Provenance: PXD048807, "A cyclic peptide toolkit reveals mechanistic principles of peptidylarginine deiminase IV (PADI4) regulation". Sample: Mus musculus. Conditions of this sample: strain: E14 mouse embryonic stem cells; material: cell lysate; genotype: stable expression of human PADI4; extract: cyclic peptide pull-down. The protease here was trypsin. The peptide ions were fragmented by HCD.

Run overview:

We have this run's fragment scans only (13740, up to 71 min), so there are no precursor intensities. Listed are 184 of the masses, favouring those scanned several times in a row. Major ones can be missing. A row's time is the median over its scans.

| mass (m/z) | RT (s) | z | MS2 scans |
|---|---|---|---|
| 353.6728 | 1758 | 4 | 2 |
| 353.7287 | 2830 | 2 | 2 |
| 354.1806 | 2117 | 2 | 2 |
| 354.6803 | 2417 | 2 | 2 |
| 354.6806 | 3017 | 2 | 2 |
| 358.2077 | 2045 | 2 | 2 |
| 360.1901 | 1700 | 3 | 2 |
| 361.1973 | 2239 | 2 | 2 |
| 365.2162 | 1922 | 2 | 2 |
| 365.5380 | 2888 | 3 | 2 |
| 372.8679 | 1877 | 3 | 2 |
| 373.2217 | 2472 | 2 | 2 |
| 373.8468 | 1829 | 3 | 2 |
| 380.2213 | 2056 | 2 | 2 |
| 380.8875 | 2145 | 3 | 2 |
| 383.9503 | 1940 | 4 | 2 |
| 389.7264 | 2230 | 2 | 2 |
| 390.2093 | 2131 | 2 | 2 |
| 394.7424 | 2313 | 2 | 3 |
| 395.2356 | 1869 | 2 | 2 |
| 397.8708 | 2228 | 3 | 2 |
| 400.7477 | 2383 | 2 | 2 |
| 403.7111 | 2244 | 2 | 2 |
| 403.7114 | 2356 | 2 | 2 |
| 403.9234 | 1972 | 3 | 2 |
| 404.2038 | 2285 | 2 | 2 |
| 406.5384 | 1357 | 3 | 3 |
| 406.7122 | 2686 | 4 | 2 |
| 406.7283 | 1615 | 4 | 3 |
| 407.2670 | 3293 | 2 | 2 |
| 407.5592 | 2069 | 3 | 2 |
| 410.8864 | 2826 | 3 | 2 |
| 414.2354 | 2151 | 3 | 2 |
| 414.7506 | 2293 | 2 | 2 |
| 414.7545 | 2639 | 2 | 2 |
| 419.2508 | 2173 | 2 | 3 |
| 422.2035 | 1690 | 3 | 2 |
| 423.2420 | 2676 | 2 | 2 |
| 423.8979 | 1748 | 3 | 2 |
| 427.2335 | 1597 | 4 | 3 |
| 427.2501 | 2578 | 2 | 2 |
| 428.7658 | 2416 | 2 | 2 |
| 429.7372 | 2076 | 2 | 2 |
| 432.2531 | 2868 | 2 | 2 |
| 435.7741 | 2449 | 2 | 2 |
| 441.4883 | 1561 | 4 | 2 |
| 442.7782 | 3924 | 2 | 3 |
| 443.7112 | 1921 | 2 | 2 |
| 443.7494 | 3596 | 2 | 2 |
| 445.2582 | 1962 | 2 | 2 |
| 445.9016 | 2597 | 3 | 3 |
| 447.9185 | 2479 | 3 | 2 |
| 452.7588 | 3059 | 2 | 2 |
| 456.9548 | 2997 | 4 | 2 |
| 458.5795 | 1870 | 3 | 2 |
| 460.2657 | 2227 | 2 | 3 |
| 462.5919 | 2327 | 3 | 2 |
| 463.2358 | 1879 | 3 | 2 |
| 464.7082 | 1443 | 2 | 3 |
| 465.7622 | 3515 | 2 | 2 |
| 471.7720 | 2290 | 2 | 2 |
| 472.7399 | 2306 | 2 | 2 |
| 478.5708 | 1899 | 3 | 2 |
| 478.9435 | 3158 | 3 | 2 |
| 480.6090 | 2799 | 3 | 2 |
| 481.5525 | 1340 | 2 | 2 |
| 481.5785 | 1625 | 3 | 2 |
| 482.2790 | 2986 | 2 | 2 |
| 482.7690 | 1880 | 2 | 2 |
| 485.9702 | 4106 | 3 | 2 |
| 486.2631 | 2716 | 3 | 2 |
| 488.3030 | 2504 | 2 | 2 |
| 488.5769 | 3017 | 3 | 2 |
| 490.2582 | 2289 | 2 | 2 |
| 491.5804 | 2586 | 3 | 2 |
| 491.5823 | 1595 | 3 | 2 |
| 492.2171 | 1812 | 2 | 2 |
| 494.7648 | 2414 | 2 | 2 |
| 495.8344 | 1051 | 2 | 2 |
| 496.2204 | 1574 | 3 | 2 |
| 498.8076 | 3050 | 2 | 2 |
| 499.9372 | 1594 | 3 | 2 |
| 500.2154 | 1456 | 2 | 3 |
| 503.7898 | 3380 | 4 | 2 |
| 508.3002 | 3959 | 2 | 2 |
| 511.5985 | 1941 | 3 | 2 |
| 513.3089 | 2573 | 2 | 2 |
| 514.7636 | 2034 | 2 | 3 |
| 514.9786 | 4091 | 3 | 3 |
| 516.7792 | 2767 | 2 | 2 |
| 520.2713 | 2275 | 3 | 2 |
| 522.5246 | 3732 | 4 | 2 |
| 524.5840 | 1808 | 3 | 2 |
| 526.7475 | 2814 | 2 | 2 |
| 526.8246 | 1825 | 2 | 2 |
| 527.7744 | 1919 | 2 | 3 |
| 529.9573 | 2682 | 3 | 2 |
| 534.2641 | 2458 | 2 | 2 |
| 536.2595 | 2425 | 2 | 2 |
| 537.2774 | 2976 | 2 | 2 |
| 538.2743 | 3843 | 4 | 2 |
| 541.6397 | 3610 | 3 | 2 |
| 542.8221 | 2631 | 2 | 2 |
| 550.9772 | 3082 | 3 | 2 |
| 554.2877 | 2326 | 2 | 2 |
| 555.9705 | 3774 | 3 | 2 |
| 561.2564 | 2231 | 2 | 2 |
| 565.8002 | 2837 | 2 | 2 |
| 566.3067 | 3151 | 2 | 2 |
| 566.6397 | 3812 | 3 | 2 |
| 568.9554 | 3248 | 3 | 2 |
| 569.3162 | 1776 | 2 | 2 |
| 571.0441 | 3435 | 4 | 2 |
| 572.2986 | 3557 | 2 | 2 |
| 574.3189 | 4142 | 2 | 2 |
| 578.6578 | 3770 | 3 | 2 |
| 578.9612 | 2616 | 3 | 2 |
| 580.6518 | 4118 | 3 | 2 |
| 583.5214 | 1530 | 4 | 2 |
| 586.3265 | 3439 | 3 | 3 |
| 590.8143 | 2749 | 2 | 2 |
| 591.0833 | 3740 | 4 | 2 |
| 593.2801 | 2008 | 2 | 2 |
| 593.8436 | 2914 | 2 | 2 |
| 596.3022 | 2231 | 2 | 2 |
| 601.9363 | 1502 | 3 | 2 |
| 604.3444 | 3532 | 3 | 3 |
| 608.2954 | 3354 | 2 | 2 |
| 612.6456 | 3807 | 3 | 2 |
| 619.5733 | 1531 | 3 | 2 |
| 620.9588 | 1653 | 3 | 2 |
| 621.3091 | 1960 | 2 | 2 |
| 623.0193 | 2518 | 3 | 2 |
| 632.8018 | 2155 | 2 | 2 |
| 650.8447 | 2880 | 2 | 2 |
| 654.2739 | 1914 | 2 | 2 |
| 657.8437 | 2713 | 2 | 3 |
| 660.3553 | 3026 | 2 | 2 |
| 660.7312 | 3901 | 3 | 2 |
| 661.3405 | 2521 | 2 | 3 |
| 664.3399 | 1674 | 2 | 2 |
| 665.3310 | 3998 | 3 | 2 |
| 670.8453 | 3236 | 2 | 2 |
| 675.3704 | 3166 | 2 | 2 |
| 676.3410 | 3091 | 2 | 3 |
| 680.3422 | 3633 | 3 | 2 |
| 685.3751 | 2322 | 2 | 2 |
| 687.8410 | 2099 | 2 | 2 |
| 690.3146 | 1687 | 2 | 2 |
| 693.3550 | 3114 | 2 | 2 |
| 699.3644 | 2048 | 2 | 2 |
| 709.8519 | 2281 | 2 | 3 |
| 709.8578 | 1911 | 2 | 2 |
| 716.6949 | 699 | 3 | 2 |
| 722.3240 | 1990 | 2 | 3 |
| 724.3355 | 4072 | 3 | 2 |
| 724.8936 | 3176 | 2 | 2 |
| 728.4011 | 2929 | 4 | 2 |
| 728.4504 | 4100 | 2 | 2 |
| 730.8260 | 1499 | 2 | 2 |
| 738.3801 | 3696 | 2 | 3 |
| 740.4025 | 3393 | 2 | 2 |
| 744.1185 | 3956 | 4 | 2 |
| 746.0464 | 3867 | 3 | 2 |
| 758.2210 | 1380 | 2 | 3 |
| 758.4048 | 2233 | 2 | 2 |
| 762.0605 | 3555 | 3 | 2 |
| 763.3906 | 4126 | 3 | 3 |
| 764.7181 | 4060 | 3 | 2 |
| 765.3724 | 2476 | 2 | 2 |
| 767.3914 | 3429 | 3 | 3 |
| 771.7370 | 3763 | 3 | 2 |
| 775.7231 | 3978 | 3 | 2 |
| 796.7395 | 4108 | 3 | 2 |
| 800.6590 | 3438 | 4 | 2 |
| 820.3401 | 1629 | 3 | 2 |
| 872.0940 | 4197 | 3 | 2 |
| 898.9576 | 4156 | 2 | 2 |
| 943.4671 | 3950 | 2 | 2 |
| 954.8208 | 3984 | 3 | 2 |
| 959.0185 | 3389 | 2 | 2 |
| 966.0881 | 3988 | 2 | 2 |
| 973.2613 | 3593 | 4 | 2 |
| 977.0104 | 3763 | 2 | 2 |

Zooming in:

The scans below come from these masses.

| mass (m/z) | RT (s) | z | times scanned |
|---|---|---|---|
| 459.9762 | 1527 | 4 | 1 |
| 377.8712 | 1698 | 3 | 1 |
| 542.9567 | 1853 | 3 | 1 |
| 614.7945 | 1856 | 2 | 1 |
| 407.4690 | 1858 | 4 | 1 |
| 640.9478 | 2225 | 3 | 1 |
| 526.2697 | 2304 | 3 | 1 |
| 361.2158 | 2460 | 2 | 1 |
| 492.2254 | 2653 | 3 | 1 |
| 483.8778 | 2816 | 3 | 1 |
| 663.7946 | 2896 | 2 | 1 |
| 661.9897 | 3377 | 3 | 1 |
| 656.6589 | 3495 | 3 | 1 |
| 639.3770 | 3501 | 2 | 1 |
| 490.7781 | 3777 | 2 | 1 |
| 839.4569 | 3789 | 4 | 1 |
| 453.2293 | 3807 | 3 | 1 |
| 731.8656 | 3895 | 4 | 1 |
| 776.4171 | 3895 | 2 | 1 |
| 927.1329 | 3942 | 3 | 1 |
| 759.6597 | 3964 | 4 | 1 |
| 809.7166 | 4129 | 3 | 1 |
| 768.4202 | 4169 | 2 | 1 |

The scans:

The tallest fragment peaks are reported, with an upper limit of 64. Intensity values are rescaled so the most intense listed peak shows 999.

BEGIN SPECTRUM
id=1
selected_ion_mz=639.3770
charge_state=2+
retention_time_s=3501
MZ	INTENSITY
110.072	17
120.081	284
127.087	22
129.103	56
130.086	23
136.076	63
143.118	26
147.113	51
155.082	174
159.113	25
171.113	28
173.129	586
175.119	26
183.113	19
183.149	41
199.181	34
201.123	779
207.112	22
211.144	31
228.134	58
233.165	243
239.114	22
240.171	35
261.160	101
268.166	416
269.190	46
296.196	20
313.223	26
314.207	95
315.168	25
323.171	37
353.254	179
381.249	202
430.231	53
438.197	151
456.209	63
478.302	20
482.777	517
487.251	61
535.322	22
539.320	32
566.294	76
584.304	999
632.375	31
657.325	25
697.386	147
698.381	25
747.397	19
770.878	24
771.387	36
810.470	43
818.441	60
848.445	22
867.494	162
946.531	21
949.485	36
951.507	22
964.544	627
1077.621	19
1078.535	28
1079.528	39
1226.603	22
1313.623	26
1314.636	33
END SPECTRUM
Peak labels:
int. PG-CO: 127.09
y(1)-H2O: 129.10
y(1)-NH3: 130.09
int. GL-CO: 143.12
y(1): 147.11
int. PG: 155.08
int. GL: 171.11
a(2): 173.13
b(2)-H2O: 183.11
int. LP-CO: 183.15
b(2): 201.12
int. LP: 211.14
int. LPG: 268.17
b(3)-H2O: 296.20
b(3): 314.21
y(3)-H2O: 315.17
int. PGPA: 323.17
int. LLPG: 381.25
y(4): 430.23
int. PGPAD: 438.20
int. PGLLP: 478.30
y(10)++: 482.78
y(5): 487.25
int. PGLLPG: 535.32
y(11)++: 539.32
y(6)-H2O: 566.29
y(6): 584.30
y(7): 697.39
y(8): 810.47
y(9): 867.49
y(10)-H2O: 946.53
y(10): 964.54
y(11): 1077.62
Top hit: SLLPGLLPGPADK
How sure: firm, 99%

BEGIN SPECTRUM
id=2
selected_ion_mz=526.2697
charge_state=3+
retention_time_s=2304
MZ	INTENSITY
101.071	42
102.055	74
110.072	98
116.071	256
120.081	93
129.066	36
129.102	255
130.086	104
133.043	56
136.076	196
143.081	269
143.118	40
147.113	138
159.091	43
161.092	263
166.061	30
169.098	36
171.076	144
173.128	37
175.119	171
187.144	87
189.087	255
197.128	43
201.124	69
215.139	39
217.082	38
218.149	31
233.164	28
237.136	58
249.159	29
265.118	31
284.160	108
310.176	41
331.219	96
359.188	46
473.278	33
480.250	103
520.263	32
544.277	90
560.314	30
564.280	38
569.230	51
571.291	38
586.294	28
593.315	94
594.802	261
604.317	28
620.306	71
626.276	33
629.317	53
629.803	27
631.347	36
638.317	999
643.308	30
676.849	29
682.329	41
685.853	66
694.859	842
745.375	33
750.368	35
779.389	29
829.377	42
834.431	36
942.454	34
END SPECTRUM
Peak labels:
imm. Q: 101.07
imm. E: 102.06
a(2): 161.09
b(2)-H2O: 171.08
int. LS-CO: 173.13
y(1): 175.12
int. TL-CO: 187.14
b(2): 189.09
int. TL-H2O: 197.13
int. LS: 201.12
int. TL: 215.14
b(3)-H2O: 284.16
y(2): 331.22
y(5)++: 359.19
y(7)++: 480.25
p-H2O+++: 520.26
y(8)++: 544.28
y(4)-NH3: 571.29
y(9)-NH3++: 586.29
y(9)++: 594.80
y(10)-H2O++: 629.32
y(10)-NH3++: 629.80
y(10)++: 638.32
y(11)-H2O++: 685.85
y(11)++: 694.86
y(6)-NH3: 829.38
y(7)-NH3: 942.45
Top hit: STLSTQLEEQERR
How sure: firm, 99%

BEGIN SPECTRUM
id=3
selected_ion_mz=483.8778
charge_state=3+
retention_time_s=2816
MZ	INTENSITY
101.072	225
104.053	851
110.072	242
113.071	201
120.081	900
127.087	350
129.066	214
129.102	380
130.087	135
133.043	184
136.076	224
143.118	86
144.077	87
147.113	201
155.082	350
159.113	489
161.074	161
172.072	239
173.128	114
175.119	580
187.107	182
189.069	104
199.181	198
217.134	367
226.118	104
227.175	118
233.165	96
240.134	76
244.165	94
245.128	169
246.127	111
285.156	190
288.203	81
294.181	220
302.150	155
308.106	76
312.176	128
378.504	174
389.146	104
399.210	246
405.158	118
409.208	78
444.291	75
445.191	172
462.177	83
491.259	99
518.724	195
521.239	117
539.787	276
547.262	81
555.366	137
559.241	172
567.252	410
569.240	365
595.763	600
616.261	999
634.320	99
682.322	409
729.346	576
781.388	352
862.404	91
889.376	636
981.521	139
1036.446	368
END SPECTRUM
Peak labels:
a(2): 101.07
imm. M: 104.05
imm. H: 110.07
imm. F: 120.08
int. GP-CO: 127.09
b(2): 129.07
imm. C(cam): 133.04
int. GP: 155.08
int. GM-CO: 161.07
y(1): 175.12
int. GM: 189.07
int. PF-CO: 217.13
int. PF: 245.13
int. GPF: 302.15
int. FC[Carbamidomethyl]: 308.11
y(2): 312.18
y(3): 399.21
int. PFC[Carbamidomethyl]: 405.16
y(7)++: 445.19
int. GPFC[Carbamidomethyl]: 462.18
y(8)++: 518.72
y(4): 559.24
y(9)++: 567.25
y(10)++: 595.76
y(5): 616.26
y(6): 729.35
y(7): 889.38
y(8): 1036.45
Top hit: AGMGPFC[Carbamidomethyl]LGC[Carbamidomethyl]SHR
How sure: firm, 99%

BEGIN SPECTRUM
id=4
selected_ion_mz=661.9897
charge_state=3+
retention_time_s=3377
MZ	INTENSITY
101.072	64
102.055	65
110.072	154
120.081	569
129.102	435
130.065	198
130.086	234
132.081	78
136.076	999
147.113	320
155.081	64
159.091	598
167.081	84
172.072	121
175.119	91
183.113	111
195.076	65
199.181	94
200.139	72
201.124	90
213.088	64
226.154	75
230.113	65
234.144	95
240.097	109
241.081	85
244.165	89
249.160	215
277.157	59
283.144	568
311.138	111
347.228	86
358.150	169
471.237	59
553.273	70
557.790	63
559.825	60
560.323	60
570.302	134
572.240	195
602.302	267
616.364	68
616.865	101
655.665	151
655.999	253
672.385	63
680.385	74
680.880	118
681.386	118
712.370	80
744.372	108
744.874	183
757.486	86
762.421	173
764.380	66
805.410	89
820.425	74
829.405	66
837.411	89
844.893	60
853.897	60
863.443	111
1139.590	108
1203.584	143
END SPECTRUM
Peak labels:
imm. F: 120.08
y(1)-H2O: 129.10
y(1)-NH3: 130.09
imm. Y: 136.08
y(1): 147.11
int. PG: 155.08
imm. W: 159.09
int. GN: 172.07
y(2): 234.14
a(2): 283.14
b(2): 311.14
int. WGN: 358.15
y(11)-CH4SO++: 570.30
y(11)++: 602.30
y(14)-CH4SO++: 712.37
y(14)++: 744.37
y(14)++ M+1: 744.87
y(15)-CH4SO++: 805.41
y(15)++: 837.41
y(11)-CH4SO: 1139.59
y(11): 1203.58
Top hit: YFWGNLPGMNRPVM[Oxidation]ASK
How sure: tentative, 45%
Other candidates: YFWGNLPGM[Oxidation]NRPVMASK [tentative, 45%]
These differ only in where the modification sits.

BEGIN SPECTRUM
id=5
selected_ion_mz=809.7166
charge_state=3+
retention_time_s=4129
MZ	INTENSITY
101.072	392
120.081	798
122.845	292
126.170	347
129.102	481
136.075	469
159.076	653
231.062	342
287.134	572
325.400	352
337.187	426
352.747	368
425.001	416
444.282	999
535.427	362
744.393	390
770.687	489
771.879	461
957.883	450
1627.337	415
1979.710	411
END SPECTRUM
Peak labels:
imm. Q: 101.07
imm. F: 120.08
y(1)-H2O: 129.10
imm. Y: 136.08
b(2): 159.08
b(3): 287.13
y(4): 444.28
Top hit: TGQYSDAINSFEHIMSMAPSLK
How sure: tentative, 60%

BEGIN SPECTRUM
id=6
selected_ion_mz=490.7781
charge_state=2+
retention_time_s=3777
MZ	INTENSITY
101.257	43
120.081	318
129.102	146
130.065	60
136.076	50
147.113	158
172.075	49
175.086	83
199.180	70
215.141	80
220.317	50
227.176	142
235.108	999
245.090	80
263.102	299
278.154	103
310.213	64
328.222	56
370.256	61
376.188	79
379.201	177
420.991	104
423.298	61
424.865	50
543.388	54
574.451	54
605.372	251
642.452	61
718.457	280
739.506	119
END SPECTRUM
Peak labels:
imm. F: 120.08
y(1)-H2O: 129.10
y(1): 147.11
int. LL-CO: 199.18
int. LT: 215.14
int. LL: 227.18
a(2): 235.11
b(2)-H2O: 245.09
b(2): 263.10
y(2): 278.15
int. LLT-H2O: 310.21
int. LLT: 328.22
b(3): 376.19
y(3): 379.20
y(5): 605.37
y(6): 718.46
Top hit: DFLLLTMK
How sure: firm, 99%

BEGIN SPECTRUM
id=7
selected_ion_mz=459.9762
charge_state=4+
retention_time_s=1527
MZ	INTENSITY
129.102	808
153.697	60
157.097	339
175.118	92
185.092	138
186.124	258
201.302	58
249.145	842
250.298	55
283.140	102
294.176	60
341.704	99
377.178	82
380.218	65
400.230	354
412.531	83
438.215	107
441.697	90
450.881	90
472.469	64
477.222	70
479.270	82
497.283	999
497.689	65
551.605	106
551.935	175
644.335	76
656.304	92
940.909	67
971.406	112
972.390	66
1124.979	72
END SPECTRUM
Peak labels:
a(2): 157.10
y(1): 175.12
b(2): 185.09
int. GK: 186.12
y(4)++: 249.15
y(6)++: 341.70
y(3): 400.23
y(16)++++: 438.22
y(4)-H2O: 479.27
y(4): 497.28
y(15)+++: 551.61
y(15)+++ M+1: 551.94
Top hit: SPGTRPEDEADGKPPQR
How sure: good, 90%

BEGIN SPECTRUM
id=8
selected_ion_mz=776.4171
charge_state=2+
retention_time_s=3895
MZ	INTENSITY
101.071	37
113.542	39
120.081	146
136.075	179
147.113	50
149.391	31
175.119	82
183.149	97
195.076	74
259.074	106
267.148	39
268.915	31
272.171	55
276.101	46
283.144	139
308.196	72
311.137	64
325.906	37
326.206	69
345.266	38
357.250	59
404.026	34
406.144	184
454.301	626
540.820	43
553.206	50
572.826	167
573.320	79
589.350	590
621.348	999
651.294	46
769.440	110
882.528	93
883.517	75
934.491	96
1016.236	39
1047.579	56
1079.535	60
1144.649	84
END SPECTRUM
Peak labels:
imm. F: 120.08
imm. Y: 136.08
y(1): 175.12
a(2): 283.14
int. PPL: 308.20
b(2): 311.14
y(10)-CH4SO++: 540.82
y(10)++: 572.83
y(11)-CH4SO++: 589.35
y(11)++: 621.35
y(8): 934.49
y(9): 1047.58
y(10): 1144.65
Top hit: YFPPLGSIM[Oxidation]ILER
How sure: fair, 80%

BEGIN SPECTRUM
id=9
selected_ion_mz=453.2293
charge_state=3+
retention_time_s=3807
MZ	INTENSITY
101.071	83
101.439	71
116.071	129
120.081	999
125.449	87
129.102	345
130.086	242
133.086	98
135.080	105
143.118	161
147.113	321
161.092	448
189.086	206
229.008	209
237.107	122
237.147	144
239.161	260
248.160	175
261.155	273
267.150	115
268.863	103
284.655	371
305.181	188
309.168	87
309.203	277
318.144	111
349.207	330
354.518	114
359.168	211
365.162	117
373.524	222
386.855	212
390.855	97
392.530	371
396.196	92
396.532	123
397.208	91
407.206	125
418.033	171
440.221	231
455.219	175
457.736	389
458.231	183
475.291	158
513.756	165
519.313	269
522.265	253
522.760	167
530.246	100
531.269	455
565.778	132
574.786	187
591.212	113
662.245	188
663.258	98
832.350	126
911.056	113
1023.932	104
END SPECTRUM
Peak labels: no assignments
Top hit: unidentified

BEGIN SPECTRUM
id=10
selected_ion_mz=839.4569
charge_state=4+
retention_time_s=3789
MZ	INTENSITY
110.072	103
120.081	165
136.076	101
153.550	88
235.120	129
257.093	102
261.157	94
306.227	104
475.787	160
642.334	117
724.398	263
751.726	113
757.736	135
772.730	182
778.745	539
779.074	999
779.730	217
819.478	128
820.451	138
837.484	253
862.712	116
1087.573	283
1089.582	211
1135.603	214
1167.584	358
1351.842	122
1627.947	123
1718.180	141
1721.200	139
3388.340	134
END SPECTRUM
Peak labels:
imm. H: 110.07
imm. F: 120.08
y(2): 261.16
y(5): 642.33
b(8): 724.40
y(20)+++: 778.75
y(20)+++ M+1: 779.07
b(9)-H2O: 819.48
b(9)-NH3: 820.45
b(9): 837.48
y(20)-CH4SO++: 1135.60
y(20)++: 1167.58
Top hit: GPVTNAAIILAPPSM[Oxidation]LNPEFRPSLPLPHFNK
How sure: tentative, 60%

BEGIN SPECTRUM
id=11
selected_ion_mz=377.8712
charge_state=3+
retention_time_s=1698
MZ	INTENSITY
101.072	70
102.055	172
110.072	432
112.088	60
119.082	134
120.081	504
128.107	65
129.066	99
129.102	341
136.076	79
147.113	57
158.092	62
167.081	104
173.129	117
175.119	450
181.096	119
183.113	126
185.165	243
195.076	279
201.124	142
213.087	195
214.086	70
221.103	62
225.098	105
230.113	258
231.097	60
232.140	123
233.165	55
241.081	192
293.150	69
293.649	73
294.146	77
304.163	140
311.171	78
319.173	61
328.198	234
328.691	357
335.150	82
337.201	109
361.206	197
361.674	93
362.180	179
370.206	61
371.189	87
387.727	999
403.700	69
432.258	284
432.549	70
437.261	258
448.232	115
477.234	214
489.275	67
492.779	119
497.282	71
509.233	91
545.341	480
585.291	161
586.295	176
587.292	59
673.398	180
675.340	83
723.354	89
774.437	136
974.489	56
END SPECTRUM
Peak labels:
imm. Q: 101.07
a(1): 102.06
imm. R-NH3: 112.09
y(1)-NH3: 158.09
int. VT-CO: 173.13
y(1): 175.12
int. VT-H2O: 183.11
int. VT: 201.12
int. TQ: 230.11
a(2): 231.10
b(2)-H2O: 241.08
y(2): 304.16
y(5)-H2O++: 328.20
y(5)-NH3++: 328.69
y(5)++: 337.20
y(6)++: 387.73
y(3): 432.26
y(7)++: 437.26
y(8)-H2O++: 492.78
y(4): 545.34
y(5): 673.40
Top hit: EEVTQLKER
How sure: firm, 99%

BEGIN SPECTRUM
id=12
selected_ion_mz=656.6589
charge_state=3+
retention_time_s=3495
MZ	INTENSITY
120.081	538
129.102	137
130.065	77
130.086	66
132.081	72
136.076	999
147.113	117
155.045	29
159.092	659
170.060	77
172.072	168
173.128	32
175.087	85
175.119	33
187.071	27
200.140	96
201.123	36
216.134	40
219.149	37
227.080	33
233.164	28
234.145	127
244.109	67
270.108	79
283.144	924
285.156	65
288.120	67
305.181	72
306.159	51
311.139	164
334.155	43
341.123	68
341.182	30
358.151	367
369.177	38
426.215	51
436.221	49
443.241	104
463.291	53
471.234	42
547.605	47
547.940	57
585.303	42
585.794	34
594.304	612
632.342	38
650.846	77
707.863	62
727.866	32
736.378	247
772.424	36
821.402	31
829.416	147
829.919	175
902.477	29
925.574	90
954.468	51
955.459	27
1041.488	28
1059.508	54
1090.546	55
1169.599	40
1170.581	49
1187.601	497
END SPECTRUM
Peak labels:
imm. F: 120.08
y(1)-H2O: 129.10
y(1)-NH3: 130.09
imm. Y: 136.08
y(1): 147.11
imm. W: 159.09
int. GN: 172.07
y(2)-H2O: 216.13
y(2): 234.15
int. WG: 244.11
a(2): 283.14
int. GNL: 285.16
y(3): 305.18
int. FW-CO: 306.16
b(2): 311.14
int. FW: 334.16
int. WGN: 358.15
y(4): 436.22
int. WGNL: 471.23
y(11)-H2O++: 585.30
y(11)-NH3++: 585.79
y(11)++: 594.30
y(6): 632.34
y(12)++: 650.85
y(13)++: 707.86
y(14)-NH3++: 727.87
y(14)++: 736.38
y(15)++: 829.42
y(15)++ M+1: 829.92
y(10): 1090.55
y(11)-H2O: 1169.60
y(11)-NH3: 1170.58
y(11): 1187.60
Top hit: YFWGNLPGMNRPVMASK
How sure: firm, 99%

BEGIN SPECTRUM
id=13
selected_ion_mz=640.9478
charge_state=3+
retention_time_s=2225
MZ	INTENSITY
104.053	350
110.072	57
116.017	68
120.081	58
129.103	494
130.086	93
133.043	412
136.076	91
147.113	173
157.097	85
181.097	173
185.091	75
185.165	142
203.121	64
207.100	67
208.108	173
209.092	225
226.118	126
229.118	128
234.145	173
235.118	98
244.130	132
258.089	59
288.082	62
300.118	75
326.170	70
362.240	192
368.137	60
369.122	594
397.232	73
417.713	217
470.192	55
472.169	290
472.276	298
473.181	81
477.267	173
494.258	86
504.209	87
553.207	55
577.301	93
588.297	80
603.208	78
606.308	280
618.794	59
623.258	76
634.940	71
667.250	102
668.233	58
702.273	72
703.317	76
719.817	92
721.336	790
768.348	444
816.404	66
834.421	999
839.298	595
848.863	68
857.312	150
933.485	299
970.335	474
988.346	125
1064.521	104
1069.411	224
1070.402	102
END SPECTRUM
Peak labels:
imm. M: 104.05
y(1)-H2O: 129.10
y(1)-NH3: 130.09
imm. C(cam): 133.04
y(1): 147.11
int. PS-CO: 157.10
int. PS: 185.09
b(2)-H2O: 208.11
b(2)-NH3: 209.09
b(2): 226.12
int. ID: 229.12
y(2): 234.15
int. DK: 244.13
int. PC[Carbamidomethyl]: 258.09
int. DGD: 288.08
int. PSD: 300.12
y(3): 362.24
b(3)-H2O: 368.14
b(3)-NH3: 369.12
y(7)++: 417.71
int. PSDGD: 472.17
y(4): 477.27
b(5)-NH3: 553.21
y(5)-H2O: 588.30
int. PSDGDM: 603.21
y(5): 606.31
y(11)++: 618.79
p-H2O+++: 634.94
b(6)-H2O: 667.25
b(6)-NH3: 668.23
y(6)-H2O: 703.32
y(13)++: 719.82
y(6): 721.34
y(14)++: 768.35
y(7)-H2O: 816.40
y(7): 834.42
b(8)-H2O: 839.30
b(8): 857.31
y(8): 933.49
b(9)-H2O: 970.34
b(9): 988.35
y(9): 1064.52
b(10)-H2O: 1069.41
b(10)-NH3: 1070.40
Top hit: QPC[Carbamidomethyl]PSDGDMVIDEDKSK
How sure: firm, 99%

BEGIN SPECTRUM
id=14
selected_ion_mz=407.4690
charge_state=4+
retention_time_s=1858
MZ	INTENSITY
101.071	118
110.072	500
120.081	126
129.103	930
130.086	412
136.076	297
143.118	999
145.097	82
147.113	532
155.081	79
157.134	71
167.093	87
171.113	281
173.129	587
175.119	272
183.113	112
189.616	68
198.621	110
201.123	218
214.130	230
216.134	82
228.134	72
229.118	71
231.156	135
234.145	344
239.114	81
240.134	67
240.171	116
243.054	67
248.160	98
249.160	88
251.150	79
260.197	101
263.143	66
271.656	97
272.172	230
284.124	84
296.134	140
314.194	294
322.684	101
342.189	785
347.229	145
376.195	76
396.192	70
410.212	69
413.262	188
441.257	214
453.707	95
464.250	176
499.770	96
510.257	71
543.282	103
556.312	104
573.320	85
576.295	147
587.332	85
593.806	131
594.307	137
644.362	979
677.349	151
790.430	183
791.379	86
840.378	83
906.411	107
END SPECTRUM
Peak labels:
imm. Q: 101.07
imm. H: 110.07
y(1)-H2O: 129.10
y(1)-NH3: 130.09
y(1): 147.11
b(2): 214.13
y(2)-H2O: 216.13
y(2): 234.15
b(5)-NH3++: 263.14
b(5)++: 271.66
int. GTH: 296.13
a(3): 314.19
b(3): 342.19
y(3): 347.23
b(8)-H2O++: 410.21
a(4): 413.26
b(4): 441.26
y(8)++: 464.25
y(10)++: 543.28
y(5): 576.30
y(11)++: 593.81
y(11)++ M+1: 594.31
y(6): 677.35
y(7): 790.43
Top hit: RGQVTGTHLTNDISK
How sure: firm, 99%

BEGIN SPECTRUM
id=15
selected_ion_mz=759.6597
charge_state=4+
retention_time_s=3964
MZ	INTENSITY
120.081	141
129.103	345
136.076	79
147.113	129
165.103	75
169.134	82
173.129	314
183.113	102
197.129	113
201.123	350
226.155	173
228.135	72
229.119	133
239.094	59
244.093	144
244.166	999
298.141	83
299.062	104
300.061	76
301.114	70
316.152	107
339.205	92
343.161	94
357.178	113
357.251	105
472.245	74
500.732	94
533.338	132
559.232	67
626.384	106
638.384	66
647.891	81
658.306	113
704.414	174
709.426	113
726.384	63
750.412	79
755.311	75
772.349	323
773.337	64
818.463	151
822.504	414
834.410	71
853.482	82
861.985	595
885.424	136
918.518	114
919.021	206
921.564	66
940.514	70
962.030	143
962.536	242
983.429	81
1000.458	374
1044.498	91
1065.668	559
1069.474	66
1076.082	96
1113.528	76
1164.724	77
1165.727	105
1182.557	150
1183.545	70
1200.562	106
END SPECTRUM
Peak labels:
y(1)-H2O: 129.10
y(1): 147.11
int. VP-CO: 169.13
int. LS-CO: 173.13
int. LS-H2O: 183.11
int. VP: 197.13
int. LS: 201.12
y(2)-H2O: 226.16
int. LN: 228.14
int. LD: 229.12
int. NE: 244.09
y(2): 244.17
int. DLS-H2O: 298.14
int. GNE: 301.11
int. DLS: 316.15
b(3)-H2O: 339.21
int. DLN: 343.16
int. NEL: 357.18
y(3): 357.25
b(4): 472.25
b(9)++: 500.73
y(10)++: 533.34
y(12)-H2O++: 638.38
y(13)++: 704.41
b(7)-NH3: 755.31
b(7): 772.35
y(15)++: 818.46
y(16)-NH3++: 853.48
y(16)++: 861.99
b(8): 885.42
y(17)++: 918.52
y(17)++ M+1: 919.02
y(18)++: 962.03
y(18)++ M+1: 962.54
b(9)-NH3: 983.43
b(9): 1000.46
y(10): 1065.67
y(20)++: 1076.08
b(10): 1113.53
y(11): 1164.72
y(11) M+1: 1165.73
b(11)-H2O: 1182.56
b(11)-NH3: 1183.55
b(11): 1200.56
Top hit: DKLDGNELDLSLSDLNEVPVKELAALPK
How sure: firm, 98%

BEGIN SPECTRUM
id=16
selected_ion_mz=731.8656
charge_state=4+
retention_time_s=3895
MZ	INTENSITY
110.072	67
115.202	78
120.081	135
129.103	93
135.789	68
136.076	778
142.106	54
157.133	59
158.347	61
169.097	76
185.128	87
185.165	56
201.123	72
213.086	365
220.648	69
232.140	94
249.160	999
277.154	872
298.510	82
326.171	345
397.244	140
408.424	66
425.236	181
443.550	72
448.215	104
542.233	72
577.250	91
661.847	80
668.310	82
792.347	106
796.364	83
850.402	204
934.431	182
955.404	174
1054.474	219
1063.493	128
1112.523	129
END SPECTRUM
Peak labels:
imm. H: 110.07
imm. Y: 136.08
int. PD: 213.09
y(2): 232.14
a(2): 249.16
b(2): 277.15
int. PDL: 326.17
int. LVPD: 425.24
y(4): 448.22
y(5): 577.25
y(7): 792.35
y(13)++: 796.36
y(21)+++: 850.40
y(15)++: 934.43
y(8): 955.40
y(17)-NH3++: 1054.47
y(18)++: 1112.52
Top hit: YLVPDLVQEYIEKHELYNTESEGR
How sure: good, 90%

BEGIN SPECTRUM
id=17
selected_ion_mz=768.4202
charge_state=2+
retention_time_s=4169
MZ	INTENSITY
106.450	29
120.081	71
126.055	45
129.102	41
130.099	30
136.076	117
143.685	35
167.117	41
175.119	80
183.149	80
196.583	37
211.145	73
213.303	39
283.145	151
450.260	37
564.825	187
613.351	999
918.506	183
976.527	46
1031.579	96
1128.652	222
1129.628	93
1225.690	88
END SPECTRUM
Peak labels:
imm. F: 120.08
imm. Y: 136.08
y(1): 175.12
int. PL-CO: 183.15
int. PL: 211.15
a(2): 283.15
y(10)++: 564.83
y(11)++: 613.35
y(8): 918.51
y(9): 1031.58
y(10): 1128.65
y(11): 1225.69
Top hit: YFPPLGSIMILER
How sure: good, 90%

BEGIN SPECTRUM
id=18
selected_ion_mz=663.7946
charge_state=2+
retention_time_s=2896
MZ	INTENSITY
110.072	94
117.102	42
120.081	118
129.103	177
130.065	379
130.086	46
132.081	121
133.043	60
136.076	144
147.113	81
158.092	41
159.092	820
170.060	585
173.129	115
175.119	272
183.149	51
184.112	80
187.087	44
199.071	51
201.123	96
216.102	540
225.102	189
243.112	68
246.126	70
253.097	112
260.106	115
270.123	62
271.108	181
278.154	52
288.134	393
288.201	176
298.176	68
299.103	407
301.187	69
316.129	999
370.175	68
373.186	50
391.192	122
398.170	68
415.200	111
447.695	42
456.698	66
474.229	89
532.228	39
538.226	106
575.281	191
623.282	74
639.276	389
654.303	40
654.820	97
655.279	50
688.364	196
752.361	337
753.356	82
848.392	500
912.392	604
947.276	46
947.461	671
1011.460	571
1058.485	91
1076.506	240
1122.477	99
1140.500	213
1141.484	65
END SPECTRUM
Peak labels:
imm. C(cam): 133.04
y(1)-NH3: 158.09
imm. W: 159.09
y(1): 175.12
int. VC[Carbamidomethyl]: 260.11
a(2): 288.13
b(2): 316.13
y(3)-H2O: 373.19
y(3): 391.19
b(3): 415.20
y(7)-H2O++: 447.70
y(7)++: 456.70
y(4)-CH4SO: 474.23
y(4): 538.23
y(5)-CH4SO: 575.28
y(5): 639.28
p-NH3++: 655.28
y(6)-CH4SO: 688.36
y(6): 752.36
y(7)-CH4SO: 848.39
y(7): 912.39
y(8)-CH4SO: 947.46
y(8): 1011.46
y(9)-CH4SO: 1076.51
y(9): 1140.50
Top hit: WEVC[Carbamidomethyl]LTM[Oxidation]SER
How sure: firm, 99%

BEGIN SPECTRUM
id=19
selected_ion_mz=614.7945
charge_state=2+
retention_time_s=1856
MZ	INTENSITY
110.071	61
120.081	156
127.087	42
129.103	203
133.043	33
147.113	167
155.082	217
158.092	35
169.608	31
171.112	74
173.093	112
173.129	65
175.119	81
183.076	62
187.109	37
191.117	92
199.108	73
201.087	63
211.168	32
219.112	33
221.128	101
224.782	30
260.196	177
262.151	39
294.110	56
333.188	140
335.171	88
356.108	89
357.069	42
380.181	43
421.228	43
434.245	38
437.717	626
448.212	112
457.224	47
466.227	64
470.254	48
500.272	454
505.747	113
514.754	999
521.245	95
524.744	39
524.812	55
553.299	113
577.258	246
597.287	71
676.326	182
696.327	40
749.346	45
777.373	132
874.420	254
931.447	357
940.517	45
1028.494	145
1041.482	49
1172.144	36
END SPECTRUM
Peak labels:
int. PG-CO: 127.09
int. PG: 155.08
y(1)-NH3: 158.09
int. PT-CO: 171.11
a(2): 173.09
y(1): 175.12
b(2)-H2O: 183.08
int. PT: 199.11
b(2): 201.09
y(2): 262.15
y(3): 333.19
y(7)-H2O++: 380.18
y(8)++: 437.72
y(4): 448.21
y(9)-H2O++: 457.22
y(9)++: 466.23
y(10)-H2O++: 505.75
y(10)++: 514.75
y(5): 577.26
y(6): 676.33
y(7): 777.37
y(8): 874.42
y(9): 931.45
y(10): 1028.49
Top hit: EAPGPTVEDASR
How sure: firm, 99%

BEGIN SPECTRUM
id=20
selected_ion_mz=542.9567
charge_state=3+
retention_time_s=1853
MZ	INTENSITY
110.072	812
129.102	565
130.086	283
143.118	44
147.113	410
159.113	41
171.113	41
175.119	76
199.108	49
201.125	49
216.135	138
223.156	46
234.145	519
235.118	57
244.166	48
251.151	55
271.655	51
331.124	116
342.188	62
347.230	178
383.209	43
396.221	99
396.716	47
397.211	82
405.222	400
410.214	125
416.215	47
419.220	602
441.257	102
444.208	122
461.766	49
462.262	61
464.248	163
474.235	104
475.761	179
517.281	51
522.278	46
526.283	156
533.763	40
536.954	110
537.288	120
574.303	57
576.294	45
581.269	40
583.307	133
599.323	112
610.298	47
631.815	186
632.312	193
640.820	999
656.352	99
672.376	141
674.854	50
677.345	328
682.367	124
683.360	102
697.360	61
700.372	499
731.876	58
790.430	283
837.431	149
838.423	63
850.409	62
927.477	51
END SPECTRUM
Same neutral mass as scan 14, at another charge and at about the same time. Shared peaks include that scan's b(5)++, y(1), y(2), y(3), y(5), y(6), y(7) and y(8)++.
Peak labels:
imm. H: 110.07
y(1)-H2O: 129.10
y(1)-NH3: 130.09
y(1): 147.11
int. VT: 201.13
y(2)-H2O: 216.14
int. HL-CO: 223.16
y(2): 234.15
int. HL: 251.15
b(5)++: 271.66
int. TND: 331.12
b(3): 342.19
y(3): 347.23
b(8)-H2O++: 410.21
b(8)++: 419.22
b(4): 441.26
int. LTND: 444.21
y(8)++: 464.25
b(9)++: 475.76
b(10)-H2O++: 517.28
b(10)++: 526.28
p-H2O+++: 536.95
p-H2O+++ M+1: 537.29
b(11)-H2O++: 574.30
y(5): 576.29
b(11)++: 583.31
b(6): 599.32
b(12)-H2O++: 631.82
b(12)-NH3++: 632.31
b(12)++: 640.82
a(7): 672.38
y(6): 677.35
b(7)-H2O: 682.37
b(13)++: 697.36
b(7): 700.37
b(14)-H2O++: 731.88
y(7): 790.43
b(8): 837.43
Top hit: RGQVTGTHLTNDISK
How sure: firm, 99%

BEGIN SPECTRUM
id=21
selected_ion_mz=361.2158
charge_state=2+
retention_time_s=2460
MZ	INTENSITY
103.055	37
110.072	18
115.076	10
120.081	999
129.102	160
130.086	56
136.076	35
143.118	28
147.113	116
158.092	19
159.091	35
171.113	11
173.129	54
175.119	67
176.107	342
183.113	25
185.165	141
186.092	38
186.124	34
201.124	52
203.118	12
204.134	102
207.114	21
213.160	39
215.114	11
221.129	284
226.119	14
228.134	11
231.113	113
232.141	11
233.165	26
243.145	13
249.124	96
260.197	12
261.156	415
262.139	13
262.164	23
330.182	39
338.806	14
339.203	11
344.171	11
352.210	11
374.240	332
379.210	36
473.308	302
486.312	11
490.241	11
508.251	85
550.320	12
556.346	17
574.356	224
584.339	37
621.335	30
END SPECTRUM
Peak labels:
imm. F: 120.08
y(1)-H2O: 129.10
y(1)-NH3: 130.09
int. LG-CO: 143.12
y(1): 147.11
int. LG: 171.11
int. TV-CO: 173.13
int. TV-H2O: 183.11
int. VL-CO: 185.17
y(2)-H2O: 186.12
int. TV: 201.12
y(2): 204.13
int. VL: 213.16
a(2): 221.13
int. LGG: 228.13
b(2)-H2O: 231.11
y(3)-H2O: 243.15
b(2): 249.12
y(3): 261.16
b(3)-H2O: 330.18
p-H2O++: 352.21
y(4): 374.24
y(5): 473.31
y(6)-H2O: 556.35
y(6): 574.36
Top hit: FTVLGGK
How sure: firm, 99%

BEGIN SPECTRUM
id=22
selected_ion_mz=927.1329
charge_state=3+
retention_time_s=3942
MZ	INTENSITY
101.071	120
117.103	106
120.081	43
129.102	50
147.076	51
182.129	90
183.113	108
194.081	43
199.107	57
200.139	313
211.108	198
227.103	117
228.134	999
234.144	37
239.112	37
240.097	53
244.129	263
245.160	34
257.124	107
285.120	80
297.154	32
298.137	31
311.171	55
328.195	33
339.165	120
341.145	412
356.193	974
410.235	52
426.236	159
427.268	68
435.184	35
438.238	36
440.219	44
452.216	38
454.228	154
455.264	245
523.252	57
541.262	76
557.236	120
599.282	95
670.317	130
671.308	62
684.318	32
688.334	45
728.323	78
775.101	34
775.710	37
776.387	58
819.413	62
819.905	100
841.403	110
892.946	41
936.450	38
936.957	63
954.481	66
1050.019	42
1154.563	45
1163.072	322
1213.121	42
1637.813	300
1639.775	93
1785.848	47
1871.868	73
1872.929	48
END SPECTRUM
Peak labels:
imm. Q: 101.07
imm. F: 120.08
y(1)-H2O: 129.10
int. PE-CO: 199.11
a(2): 200.14
b(2)-NH3: 211.11
int. PE: 227.10
b(2): 228.13
y(2): 234.14
int. QQ: 257.12
int. PAE: 298.14
a(3): 328.20
b(3)-NH3: 339.17
int. PEN: 341.15
b(3): 356.19
a(4): 427.27
y(3)-NH3: 435.18
b(4)-NH3: 438.24
y(3): 452.22
int. QVPE: 454.23
b(4): 455.26
int. PENIS: 541.26
y(4): 599.28
int. PAEEEK: 684.32
int. PENISF: 688.33
y(5): 728.32
y(13)++: 819.41
y(6): 841.40
y(14)++: 892.95
y(15)++: 936.45
y(15)++ M+1: 936.96
y(7): 954.48
y(17)++: 1050.02
y(19)-NH3++: 1154.56
y(19)++: 1163.07
y(13): 1637.81
Top hit: VQQVPENISFPAEEEKILEFW[Dioxidation]SK
How sure: good, 90%

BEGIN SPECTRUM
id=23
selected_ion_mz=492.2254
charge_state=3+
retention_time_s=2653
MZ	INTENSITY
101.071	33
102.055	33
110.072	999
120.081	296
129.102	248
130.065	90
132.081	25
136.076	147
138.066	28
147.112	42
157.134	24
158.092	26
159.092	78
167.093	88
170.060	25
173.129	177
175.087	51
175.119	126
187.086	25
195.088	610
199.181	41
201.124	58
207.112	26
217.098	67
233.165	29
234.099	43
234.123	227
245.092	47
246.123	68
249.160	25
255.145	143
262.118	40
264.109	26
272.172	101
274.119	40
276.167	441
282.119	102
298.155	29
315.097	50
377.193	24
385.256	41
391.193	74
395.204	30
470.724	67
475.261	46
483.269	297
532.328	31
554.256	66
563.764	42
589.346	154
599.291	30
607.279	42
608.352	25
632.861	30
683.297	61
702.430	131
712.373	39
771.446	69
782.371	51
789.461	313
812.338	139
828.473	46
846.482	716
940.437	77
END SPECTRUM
Peak labels:
imm. E: 102.06
imm. F: 120.08
imm. Y: 136.08
y(1)-NH3: 158.09
imm. W: 159.09
y(1): 175.12
a(2): 234.12
b(2)-NH3: 245.09
b(2): 262.12
y(2): 276.17
y(3): 391.19
y(7)++: 470.72
y(4): 554.26
y(8)++: 563.76
y(9)++: 607.28
y(5): 683.30
y(6): 812.34
y(7): 940.44
Top hit: NFSWKEEYDTR
How sure: firm, 99%
Probable co-eluting peptide: HGSLGFLPR, 2+, precursor 492.27. Ions: b(2) 195.09, y(2) 272.17, b(3) 282.12, y(3) 385.26, b(4) 395.20, y(4) 532.33, y(5) 589.35, b(6) 599.29, y(6) 702.43, b(7) 712.37, y(7) 789.46, y(8) 846.48

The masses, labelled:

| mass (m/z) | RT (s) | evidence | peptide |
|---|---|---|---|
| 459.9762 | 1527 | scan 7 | SPGTRPEDEADGKPPQR |
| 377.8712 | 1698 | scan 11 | EEVTQLKER |
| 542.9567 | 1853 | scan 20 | RGQVTGTHLTNDISK |
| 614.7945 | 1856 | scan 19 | EAPGPTVEDASR |
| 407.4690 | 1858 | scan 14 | RGQVTGTHLTNDISK |
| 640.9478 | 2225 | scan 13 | QPC[Carbamidomethyl]PSDGDMVIDEDKSK |
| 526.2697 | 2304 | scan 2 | STLSTQLEEQERR |
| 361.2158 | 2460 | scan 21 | FTVLGGK |
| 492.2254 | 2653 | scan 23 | NFSWKEEYDTR |
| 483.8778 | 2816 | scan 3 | AGMGPFC[Carbamidomethyl]LGC[Carbamidomethyl]SHR |
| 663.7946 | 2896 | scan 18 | WEVC[Carbamidomethyl]LTM[Oxidation]SER |
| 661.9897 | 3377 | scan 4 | YFWGNLPGMNRPVM[Oxidation]ASK (site uncertain) |
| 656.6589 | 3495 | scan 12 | YFWGNLPGMNRPVMASK |
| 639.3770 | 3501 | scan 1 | SLLPGLLPGPADK |
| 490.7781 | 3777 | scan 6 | DFLLLTMK |
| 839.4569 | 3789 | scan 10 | GPVTNAAIILAPPSM[Oxidation]LNPEFRPSLPLPHFNK (uncertain) |
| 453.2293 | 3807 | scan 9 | unknown |
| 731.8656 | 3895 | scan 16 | YLVPDLVQEYIEKHELYNTESEGR |
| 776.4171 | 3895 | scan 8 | YFPPLGSIM[Oxidation]ILER (uncertain) |
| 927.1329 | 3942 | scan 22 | VQQVPENISFPAEEEKILEFW[Dioxidation]SK |
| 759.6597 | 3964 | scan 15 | DKLDGNELDLSLSDLNEVPVKELAALPK |
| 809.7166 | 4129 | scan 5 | TGQYSDAINSFEHIMSMAPSLK (uncertain) |
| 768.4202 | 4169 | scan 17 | YFPPLGSIMILER |